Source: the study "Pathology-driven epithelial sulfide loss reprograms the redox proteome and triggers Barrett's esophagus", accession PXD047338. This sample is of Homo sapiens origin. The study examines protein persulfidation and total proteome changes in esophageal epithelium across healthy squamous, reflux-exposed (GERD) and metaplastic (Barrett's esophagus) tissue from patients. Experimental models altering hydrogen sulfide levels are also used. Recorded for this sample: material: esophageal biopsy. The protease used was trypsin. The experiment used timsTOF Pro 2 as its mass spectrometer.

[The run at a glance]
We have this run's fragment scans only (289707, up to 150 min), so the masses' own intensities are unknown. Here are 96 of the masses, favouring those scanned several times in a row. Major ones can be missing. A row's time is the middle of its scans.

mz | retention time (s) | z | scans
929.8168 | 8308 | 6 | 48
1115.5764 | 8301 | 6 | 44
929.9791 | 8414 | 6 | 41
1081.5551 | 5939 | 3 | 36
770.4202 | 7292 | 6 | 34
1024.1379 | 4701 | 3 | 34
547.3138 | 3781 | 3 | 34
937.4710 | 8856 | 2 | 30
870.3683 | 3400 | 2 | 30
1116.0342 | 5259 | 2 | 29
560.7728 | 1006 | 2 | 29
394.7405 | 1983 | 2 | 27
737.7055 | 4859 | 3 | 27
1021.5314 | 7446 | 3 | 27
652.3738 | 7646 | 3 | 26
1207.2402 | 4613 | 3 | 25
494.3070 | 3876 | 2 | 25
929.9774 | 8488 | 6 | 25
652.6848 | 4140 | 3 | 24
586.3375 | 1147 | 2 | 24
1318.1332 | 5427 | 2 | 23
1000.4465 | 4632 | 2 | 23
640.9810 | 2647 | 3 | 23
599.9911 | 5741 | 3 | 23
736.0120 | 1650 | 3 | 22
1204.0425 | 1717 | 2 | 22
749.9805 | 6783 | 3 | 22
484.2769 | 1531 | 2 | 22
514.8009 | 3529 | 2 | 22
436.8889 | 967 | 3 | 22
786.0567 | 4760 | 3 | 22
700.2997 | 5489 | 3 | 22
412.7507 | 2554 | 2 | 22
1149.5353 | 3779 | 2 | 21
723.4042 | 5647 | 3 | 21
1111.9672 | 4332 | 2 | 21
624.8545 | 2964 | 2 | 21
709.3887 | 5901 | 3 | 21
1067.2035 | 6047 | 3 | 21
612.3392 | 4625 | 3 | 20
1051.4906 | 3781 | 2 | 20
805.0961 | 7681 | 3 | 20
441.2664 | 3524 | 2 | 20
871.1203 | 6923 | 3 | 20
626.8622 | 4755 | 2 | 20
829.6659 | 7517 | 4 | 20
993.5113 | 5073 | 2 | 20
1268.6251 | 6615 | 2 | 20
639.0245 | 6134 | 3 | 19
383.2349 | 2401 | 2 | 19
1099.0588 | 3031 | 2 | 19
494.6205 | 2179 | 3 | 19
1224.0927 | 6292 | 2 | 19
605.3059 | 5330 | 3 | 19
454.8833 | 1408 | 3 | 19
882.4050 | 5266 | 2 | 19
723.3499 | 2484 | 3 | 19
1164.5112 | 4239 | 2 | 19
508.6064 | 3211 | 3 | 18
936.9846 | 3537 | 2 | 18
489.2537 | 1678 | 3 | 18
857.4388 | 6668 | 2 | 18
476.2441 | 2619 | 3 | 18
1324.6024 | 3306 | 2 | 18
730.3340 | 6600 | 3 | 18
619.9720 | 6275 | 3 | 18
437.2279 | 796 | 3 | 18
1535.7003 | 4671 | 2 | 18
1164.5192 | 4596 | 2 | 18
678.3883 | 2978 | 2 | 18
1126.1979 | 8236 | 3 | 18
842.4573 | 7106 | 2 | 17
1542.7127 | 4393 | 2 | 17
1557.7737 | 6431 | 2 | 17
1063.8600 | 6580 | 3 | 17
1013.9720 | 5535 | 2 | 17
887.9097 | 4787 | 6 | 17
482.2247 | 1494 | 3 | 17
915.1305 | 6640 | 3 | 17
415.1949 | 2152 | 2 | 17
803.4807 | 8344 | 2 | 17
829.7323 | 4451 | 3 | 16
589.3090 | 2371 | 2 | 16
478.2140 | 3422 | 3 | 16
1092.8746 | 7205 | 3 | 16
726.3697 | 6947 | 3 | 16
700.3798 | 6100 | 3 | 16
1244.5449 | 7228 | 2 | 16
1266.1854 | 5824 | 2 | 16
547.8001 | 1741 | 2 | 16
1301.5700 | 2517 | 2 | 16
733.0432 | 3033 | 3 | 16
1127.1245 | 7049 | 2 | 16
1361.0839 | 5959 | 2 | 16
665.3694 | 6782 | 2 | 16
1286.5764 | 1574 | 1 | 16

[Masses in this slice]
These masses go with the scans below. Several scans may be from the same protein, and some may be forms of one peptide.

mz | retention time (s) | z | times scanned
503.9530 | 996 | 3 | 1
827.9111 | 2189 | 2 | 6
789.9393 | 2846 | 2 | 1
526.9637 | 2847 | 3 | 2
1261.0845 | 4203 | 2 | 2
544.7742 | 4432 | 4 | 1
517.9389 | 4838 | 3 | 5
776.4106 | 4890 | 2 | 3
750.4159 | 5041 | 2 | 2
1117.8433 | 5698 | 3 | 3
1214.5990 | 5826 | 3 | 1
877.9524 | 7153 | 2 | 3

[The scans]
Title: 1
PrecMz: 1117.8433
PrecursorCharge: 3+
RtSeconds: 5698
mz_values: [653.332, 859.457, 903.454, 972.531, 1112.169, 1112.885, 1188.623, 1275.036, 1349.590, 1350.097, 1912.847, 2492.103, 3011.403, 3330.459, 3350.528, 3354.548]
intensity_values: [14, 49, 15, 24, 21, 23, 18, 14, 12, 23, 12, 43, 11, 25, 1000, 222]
Candidates, best first:
1. EVDPLVYNM[Oxidation]SHEDPGNVSYSEIGGLSEQIR selected as M+1: outside chance
2. EVDPLVYN[Deamidated]M[Oxidation]SHEDPGNVSYSEIGGLSEQIR: outside chance
The extra dalton could be deamidation or an isotope peak.
Fragment annotation for the leading candidate: {"y8": 859.46, "y17 2+": 903.45, "y9": 972.53, "y11": 1188.62, "b23 2+": 1275.04, "y24 2+": 1349.59, "y24 2+ 13C": 1350.10, "b17": 1912.85, "b22": 2492.10, "precursor": 3350.53}

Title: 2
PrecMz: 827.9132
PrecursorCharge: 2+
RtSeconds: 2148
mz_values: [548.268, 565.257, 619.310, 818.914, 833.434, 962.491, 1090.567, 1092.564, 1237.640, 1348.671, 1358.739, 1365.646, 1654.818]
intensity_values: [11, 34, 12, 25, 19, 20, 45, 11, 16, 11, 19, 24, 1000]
Candidates, best first:
1. SSDKFKETSEVLER: probable
Fragment annotation: {"b5": 565.26, "precursor-H2O 2+": 818.91, "y7": 833.43, "y8": 962.49, "y9": 1090.57, "y10": 1237.64, "precursor": 1654.82}

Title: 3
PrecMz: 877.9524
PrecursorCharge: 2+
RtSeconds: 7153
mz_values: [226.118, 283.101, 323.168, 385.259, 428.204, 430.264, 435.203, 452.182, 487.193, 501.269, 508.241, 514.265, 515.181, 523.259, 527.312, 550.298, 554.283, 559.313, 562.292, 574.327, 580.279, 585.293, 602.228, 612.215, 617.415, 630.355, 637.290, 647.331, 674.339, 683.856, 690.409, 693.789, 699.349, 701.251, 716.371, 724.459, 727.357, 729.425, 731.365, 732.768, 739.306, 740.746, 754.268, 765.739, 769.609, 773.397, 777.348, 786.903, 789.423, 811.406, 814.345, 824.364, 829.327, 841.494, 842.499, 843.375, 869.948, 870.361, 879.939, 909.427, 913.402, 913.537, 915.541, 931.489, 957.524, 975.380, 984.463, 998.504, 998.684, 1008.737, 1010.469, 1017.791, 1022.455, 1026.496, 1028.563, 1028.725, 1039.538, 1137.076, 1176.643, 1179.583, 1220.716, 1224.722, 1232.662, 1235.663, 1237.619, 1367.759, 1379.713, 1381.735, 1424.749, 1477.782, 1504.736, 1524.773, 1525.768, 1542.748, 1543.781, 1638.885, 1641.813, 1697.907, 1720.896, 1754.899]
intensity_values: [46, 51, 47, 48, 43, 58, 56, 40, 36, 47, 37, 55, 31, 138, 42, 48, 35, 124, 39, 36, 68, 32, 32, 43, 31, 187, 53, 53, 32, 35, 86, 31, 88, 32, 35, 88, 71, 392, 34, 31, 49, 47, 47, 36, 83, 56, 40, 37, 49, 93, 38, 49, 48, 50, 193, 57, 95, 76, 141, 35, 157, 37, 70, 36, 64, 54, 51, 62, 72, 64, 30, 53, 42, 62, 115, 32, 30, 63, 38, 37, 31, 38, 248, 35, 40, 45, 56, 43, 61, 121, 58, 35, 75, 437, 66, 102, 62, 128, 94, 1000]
Candidates, best first:
1. LVYM[Oxidation]GFDALVAEAALR: secure
Fragment annotation: {"b4": 523.26, "y5": 559.31, "b5": 580.28, "y6": 630.36, "a6": 699.35, "b6": 727.36, "y7": 729.43, "b7-H2O": 824.36, "y8": 842.50, "b8": 913.40, "y9": 913.54, "a9": 998.50, "b9": 1026.50, "y10": 1028.56, "y12": 1232.66, "y13": 1379.71, "y14-H2O": 1524.77, "y14": 1542.75, "y15": 1641.81, "precursor": 1754.90}

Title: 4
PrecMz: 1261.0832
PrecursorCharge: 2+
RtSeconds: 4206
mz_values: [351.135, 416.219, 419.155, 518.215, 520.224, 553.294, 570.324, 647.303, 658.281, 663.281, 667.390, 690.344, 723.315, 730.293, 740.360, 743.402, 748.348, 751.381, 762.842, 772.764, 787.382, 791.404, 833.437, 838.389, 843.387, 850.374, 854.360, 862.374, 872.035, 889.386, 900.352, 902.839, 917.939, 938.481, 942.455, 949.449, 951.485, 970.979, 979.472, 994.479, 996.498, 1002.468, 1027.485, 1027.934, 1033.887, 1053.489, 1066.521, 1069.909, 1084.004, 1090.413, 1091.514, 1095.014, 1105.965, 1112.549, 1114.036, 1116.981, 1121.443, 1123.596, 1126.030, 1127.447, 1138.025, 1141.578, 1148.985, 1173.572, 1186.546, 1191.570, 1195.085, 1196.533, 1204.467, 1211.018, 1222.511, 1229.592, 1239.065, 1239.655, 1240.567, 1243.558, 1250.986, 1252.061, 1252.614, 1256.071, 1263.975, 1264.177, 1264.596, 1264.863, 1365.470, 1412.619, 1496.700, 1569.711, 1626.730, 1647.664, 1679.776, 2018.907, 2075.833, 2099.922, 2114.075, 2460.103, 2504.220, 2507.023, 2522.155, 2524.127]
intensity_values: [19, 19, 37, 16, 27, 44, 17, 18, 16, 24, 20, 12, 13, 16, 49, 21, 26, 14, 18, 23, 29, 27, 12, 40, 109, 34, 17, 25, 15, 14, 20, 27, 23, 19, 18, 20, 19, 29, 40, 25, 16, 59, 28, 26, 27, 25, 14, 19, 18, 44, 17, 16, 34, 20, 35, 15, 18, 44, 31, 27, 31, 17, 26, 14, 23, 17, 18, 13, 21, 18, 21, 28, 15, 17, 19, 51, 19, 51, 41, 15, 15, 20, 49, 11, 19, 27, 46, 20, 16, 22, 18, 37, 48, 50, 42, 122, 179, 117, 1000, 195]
Candidates, best first:
1. AAEM[Oxidation]VPDLPSPPM[Oxidation]EAPAPASNPSGR: probable
Fragment annotation: {"y4": 416.22, "b4": 419.16, "b5": 518.22, "b7": 730.29, "b8": 843.39, "y20 2+": 1002.47, "b10": 1027.49, "precursor-H2O 2+": 1252.06}

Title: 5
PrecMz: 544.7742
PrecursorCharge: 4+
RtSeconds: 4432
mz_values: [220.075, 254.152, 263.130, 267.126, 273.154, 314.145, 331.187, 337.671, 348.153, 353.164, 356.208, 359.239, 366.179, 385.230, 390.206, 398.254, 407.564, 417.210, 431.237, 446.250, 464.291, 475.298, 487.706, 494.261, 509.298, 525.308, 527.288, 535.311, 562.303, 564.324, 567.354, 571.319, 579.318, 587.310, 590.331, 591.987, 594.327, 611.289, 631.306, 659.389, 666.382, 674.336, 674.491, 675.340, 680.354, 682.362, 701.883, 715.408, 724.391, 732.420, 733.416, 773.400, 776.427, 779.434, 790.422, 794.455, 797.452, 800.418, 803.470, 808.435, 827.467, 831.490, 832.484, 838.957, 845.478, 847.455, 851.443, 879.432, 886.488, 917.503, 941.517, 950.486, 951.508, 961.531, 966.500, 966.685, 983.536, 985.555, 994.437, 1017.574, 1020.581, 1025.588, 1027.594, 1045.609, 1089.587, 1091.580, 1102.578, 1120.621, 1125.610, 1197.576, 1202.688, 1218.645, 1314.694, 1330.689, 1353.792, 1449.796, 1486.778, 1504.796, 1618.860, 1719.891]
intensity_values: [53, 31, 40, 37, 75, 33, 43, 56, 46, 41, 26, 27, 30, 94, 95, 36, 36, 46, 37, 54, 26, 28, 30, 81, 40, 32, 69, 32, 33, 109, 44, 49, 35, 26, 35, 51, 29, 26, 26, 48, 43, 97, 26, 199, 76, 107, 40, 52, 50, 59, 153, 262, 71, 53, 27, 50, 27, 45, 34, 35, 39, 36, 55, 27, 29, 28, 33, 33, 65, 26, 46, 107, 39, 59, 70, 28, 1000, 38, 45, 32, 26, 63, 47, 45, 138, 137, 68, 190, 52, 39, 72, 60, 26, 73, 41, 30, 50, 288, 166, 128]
Candidates, best first:
1. VVNDDFSEVADVLVEDGVVR: probable
Fragment annotation: {"y5 2+": 273.15, "y6 2+": 337.67, "y5-H2O": 527.29, "y6": 674.34, "y7": 773.40, "y15-H2O 2+": 808.44, "y8": 886.49, "y9": 985.56, "y14": 1486.78}

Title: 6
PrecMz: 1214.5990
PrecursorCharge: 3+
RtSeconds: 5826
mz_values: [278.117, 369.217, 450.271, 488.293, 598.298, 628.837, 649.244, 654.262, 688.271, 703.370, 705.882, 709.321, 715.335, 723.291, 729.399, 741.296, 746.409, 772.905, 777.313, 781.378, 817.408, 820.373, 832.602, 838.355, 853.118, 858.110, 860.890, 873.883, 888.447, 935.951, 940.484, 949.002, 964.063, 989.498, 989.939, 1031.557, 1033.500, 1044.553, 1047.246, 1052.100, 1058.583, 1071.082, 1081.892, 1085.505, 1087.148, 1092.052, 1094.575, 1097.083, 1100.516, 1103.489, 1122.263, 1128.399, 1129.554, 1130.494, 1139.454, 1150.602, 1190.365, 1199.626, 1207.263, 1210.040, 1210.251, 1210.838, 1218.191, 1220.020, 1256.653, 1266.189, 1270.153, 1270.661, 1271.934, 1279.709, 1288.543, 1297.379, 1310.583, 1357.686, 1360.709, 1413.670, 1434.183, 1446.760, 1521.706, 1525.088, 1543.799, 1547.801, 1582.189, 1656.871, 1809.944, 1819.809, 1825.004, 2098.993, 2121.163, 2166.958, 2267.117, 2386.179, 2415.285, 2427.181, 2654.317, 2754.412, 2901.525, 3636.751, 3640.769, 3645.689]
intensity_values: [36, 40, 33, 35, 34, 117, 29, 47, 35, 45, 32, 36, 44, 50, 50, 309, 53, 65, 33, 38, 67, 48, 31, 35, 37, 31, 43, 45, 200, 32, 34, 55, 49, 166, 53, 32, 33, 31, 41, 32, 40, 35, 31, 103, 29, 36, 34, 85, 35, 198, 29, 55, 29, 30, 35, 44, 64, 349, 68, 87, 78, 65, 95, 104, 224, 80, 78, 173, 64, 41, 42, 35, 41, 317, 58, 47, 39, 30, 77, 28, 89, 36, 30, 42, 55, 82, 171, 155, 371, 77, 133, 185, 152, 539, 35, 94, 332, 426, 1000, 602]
Candidates, best first:
1. TSAGSYSSPPPAPYSAPQAPALSVTGPITANSEQIAR: probable
Fragment annotation: {"y12 2+": 628.84, "b7": 654.26, "y6": 703.37, "b8-H2O": 723.29, "b8": 741.30, "y7": 817.41, "b9": 838.36, "y8": 888.45, "y9": 989.50, "b12-H2O": 1085.51, "b12": 1103.49, "y11": 1199.63, "y12": 1256.65, "y25 2+": 1270.15, "y25 2+ 13C": 1270.66, "y13": 1357.69, "b16": 1521.71, "y15": 1543.80, "y16": 1656.87, "y18": 1825.00, "b22": 2098.99, "y21": 2121.16, "b24-H2O": 2267.12, "b25": 2386.18, "b29": 2754.41, "y29": 2901.53}

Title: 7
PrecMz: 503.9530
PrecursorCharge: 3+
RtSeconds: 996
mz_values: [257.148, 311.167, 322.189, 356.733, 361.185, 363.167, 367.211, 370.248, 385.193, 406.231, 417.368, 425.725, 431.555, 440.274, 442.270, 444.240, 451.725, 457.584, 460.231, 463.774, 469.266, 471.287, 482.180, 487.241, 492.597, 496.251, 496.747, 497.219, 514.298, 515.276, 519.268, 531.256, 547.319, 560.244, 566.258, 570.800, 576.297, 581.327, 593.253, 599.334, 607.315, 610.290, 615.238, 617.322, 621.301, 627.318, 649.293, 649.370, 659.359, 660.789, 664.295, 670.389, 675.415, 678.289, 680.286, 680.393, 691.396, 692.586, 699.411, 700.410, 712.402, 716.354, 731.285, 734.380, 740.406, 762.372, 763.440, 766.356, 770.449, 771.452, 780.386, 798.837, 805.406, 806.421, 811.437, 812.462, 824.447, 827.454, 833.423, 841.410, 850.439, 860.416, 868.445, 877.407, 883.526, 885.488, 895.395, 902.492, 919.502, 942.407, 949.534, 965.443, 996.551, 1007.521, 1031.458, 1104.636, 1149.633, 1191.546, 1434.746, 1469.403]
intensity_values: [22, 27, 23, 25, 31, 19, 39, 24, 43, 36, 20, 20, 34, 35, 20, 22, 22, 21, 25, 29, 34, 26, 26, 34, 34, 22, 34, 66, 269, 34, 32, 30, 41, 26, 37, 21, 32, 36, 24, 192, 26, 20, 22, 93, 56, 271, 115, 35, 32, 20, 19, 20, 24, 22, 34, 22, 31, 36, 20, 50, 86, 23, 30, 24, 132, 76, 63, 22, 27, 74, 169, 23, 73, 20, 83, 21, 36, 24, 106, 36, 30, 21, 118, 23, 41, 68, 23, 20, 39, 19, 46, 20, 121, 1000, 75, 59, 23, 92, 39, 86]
Candidates, best first:
1. NNREILAGKPAAQK: probable
Fragment annotation: {"b3": 385.19, "b7 2+": 406.23, "b8-H2O 2+": 425.73, "y9 2+": 442.27, "y5": 514.30, "b5-NH3": 610.29, "b5": 627.32, "y7": 699.41, "b6": 740.41, "y8": 770.45, "b7": 811.44, "b8-H2O": 850.44, "y9": 883.53, "b9": 996.55}
Further peaks fit a co-eluting peptide: ARYEEIAR (2+), giving y5 617.32, b5 649.29, b6 762.37, y6 780.39

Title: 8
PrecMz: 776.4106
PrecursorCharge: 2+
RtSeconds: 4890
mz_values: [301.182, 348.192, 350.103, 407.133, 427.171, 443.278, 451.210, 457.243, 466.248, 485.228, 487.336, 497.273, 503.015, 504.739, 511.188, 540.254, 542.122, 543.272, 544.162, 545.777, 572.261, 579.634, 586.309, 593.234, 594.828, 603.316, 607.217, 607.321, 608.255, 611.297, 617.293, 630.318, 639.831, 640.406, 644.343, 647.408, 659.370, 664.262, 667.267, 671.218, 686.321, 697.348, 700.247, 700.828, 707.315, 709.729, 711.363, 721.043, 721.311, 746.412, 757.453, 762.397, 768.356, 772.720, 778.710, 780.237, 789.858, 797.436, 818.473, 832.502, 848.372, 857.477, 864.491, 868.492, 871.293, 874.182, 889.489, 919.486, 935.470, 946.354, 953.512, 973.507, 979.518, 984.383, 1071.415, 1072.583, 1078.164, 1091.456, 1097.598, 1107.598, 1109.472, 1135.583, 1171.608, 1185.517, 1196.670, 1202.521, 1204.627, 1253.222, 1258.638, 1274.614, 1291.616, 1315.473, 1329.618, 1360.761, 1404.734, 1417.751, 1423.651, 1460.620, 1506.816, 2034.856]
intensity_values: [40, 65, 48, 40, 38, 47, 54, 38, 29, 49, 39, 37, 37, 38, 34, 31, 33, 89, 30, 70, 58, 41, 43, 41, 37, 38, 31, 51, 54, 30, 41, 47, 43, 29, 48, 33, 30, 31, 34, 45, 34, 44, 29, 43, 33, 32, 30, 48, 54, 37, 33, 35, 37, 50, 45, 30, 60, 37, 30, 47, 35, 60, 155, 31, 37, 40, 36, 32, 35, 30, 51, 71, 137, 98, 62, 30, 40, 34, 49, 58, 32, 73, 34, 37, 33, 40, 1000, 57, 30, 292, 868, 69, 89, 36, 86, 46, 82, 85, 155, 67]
Candidates, best first:
1. FLSPQDTFEALKR: secure
Fragment annotation: {"b3": 348.19, "y4": 487.34, "y9-NH3 2+": 545.78, "y6-NH3": 746.41, "y7": 864.49, "y8": 979.52, "y9": 1107.60, "y10": 1204.63, "y11-NH3": 1274.61, "y12": 1404.73}

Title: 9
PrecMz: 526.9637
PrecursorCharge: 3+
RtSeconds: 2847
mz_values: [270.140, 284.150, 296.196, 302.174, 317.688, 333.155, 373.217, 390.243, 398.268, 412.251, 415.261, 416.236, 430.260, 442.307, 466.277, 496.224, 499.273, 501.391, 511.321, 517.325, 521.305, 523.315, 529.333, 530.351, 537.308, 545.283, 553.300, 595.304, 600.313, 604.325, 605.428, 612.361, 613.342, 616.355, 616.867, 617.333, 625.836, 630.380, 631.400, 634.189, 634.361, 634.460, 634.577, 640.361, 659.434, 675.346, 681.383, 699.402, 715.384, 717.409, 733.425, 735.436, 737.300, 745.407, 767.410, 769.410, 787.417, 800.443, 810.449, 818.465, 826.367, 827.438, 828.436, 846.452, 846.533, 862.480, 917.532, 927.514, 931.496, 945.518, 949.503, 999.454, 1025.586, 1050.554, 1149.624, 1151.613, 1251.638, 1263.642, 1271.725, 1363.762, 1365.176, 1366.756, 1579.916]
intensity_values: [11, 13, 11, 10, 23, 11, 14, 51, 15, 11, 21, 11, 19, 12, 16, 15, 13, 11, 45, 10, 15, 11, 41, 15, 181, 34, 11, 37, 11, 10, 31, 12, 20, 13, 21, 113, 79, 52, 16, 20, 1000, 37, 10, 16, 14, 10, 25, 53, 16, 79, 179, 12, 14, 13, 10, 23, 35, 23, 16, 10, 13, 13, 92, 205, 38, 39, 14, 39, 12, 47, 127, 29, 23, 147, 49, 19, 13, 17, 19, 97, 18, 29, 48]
Candidates, best first:
1. SKITVTSEVPFSKR: secure
Fragment annotation: {"y5 2+": 317.69, "y3-NH3": 373.22, "y3": 390.24, "b4-H2O": 412.25, "b4": 430.26, "b5-H2O": 511.32, "b5": 529.33, "y4": 537.31, "b6-H2O": 612.36, "b6-NH3": 613.34, "y5-H2O": 616.36, "y5-NH3": 617.33, "y11 2+": 625.84, "b6": 630.38, "y5": 634.36, "b7-H2O": 699.40, "b7": 717.41, "y6": 733.43, "b8-H2O": 828.44, "b8": 846.45, "y7": 862.48, "b9-H2O": 927.51, "y8-H2O": 931.50, "b9": 945.52, "y8": 949.50, "y9": 1050.55, "y10": 1149.62, "y12": 1363.76}

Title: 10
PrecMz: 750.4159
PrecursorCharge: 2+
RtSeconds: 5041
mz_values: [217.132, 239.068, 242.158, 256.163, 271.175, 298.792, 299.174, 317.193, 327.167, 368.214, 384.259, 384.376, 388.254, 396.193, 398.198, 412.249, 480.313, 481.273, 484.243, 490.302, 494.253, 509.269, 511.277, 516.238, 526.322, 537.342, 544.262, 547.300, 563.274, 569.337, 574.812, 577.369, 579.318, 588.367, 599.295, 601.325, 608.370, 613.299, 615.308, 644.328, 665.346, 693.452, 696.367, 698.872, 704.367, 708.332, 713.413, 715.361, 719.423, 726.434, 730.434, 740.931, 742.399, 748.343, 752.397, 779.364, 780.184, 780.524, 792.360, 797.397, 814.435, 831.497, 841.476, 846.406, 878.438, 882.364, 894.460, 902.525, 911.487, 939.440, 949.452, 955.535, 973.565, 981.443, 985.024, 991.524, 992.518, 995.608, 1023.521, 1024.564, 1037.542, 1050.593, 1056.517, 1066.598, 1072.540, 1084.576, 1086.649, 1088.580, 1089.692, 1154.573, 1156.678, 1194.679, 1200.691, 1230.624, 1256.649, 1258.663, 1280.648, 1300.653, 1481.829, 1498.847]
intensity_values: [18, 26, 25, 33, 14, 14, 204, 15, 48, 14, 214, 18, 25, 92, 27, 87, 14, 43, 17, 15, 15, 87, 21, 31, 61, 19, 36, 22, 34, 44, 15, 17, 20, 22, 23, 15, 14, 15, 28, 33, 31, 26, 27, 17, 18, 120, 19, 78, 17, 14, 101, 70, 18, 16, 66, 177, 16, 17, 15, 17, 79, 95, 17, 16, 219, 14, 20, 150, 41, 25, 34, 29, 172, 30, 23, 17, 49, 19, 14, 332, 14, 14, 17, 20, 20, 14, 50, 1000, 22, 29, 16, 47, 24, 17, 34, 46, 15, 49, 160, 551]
Candidates, best first:
1. LQGLPIVAGTM[Oxidation]DIR: secure
Fragment annotation: {"a3": 271.18, "b3": 299.17, "a4": 384.26, "b4": 412.25, "y11-CH4SO 2+": 569.34, "y11 2+": 601.33, "y6": 708.33, "y7": 779.36, "y8-CH4SO": 814.44, "b9-H2O": 831.50, "y8": 878.44, "y9": 991.52, "y10": 1088.58, "y12-CH4SO": 1194.68, "y12": 1258.66}

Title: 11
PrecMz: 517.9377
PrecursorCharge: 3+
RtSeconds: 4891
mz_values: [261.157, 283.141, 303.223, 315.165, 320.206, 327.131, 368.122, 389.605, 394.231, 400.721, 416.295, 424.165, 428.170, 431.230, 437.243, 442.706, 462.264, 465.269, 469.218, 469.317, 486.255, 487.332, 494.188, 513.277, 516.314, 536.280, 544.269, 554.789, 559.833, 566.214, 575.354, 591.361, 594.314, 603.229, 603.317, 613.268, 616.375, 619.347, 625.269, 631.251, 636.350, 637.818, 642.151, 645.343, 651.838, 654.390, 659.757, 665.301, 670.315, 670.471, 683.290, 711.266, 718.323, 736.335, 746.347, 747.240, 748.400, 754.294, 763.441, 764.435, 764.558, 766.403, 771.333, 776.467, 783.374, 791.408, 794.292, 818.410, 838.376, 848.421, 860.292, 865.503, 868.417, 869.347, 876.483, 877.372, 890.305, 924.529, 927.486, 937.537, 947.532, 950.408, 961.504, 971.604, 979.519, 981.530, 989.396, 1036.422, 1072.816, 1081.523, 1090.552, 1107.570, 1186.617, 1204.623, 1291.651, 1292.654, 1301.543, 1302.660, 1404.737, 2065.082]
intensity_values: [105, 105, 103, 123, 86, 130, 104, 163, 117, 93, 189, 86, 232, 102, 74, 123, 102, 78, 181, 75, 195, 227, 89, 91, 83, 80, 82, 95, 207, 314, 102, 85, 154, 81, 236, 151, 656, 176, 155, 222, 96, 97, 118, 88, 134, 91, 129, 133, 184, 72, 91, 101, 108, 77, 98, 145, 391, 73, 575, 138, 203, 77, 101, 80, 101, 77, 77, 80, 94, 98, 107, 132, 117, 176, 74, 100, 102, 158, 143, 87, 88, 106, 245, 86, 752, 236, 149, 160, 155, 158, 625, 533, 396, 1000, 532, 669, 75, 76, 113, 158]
The same neutral mass as scan 8, in a different charge state and at about the same time. The peaks in common include scan 8's y4, y8, y10 and y12.
Candidates, best first:
1. FLSPQDTFEALKR: secure
Fragment annotation: {"b2": 261.16, "y3": 416.30, "y4": 487.33, "y5": 616.38, "y11-NH3 2+": 637.82, "b6-H2O": 670.32, "y6": 763.44, "y8-H2O": 961.50, "y8": 979.52, "y9-NH3": 1090.55, "y9": 1107.57, "y10-H2O": 1186.62, "y10": 1204.62, "y11": 1291.65, "y11 13C": 1292.65, "y12": 1404.74}

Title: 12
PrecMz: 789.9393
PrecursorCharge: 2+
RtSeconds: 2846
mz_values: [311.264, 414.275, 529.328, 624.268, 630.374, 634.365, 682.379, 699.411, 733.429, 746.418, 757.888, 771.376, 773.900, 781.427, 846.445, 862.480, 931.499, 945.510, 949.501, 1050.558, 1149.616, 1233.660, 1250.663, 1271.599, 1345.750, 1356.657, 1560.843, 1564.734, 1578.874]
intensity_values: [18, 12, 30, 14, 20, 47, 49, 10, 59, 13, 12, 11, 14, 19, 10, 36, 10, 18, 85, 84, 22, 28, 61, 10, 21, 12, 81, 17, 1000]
Same neutral mass as scan 9, at another charge and at about the same time. The peaks in common include scan 9's b8, b9, y5, y6, y7, y8, y9 and y10.
Candidates, best first:
1. SKITVTSEVPFSKR: secure
Fragment annotation: {"b5": 529.33, "b6": 630.37, "y5": 634.37, "y12 2+": 682.38, "b7-H2O": 699.41, "y6": 733.43, "y13 2+": 746.42, "precursor-NH3 2+": 781.43, "b8": 846.45, "y7": 862.48, "y8-H2O": 931.50, "b9": 945.51, "y8": 949.50, "y9": 1050.56, "y10": 1149.62, "y11-NH3": 1233.66, "y11": 1250.66, "y12-H2O": 1345.75, "precursor": 1578.87}

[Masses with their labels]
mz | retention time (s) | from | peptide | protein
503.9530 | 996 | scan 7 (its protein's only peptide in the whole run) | NNREILAGKPAAQK | STX10 (rests on one peptide)
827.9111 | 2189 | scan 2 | SSDKFKETSEVLER | PHACTR4
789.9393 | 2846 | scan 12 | SKITVTSEVPFSKR | RPL22
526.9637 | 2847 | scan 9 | SKITVTSEVPFSKR | RPL22
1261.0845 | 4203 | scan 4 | AAEM[Oxidation]VPDLPSPPM[Oxidation]EAPAPASNPSGR | TOM1L2
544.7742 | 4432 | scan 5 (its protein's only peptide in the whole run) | VVNDDFSEVADVLVEDGVVR | DPYS (rests on one peptide)
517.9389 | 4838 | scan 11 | FLSPQDTFEALKR | RBM12
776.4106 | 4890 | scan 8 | FLSPQDTFEALKR | RBM12
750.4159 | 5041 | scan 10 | LQGLPIVAGTM[Oxidation]DIR | RBM12
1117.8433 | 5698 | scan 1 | EVDPLVYNM[Oxidation]SHEDPGNVSYSEIGGLSEQIR selected as M+1 (only a guess) | PSMC6, if the peptide is right
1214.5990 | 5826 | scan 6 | TSAGSYSSPPPAPYSAPQAPALSVTGPITANSEQIAR | TOM1L2
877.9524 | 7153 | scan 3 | LVYM[Oxidation]GFDALVAEAALR | NUB1

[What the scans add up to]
- Scans 4 and 6: 2 peptides of TOM1-like protein 2 (TOM1L2, Q6ZVM7). These scans cover residues 187-223 and 470-494 of its 507 residues.
- Scans 8, 10 and 11: 2 peptides of RNA-binding protein 12 (RBM12, Q9NTZ6). These scans cover residues 7-20 and 350-362 of its 932 residues.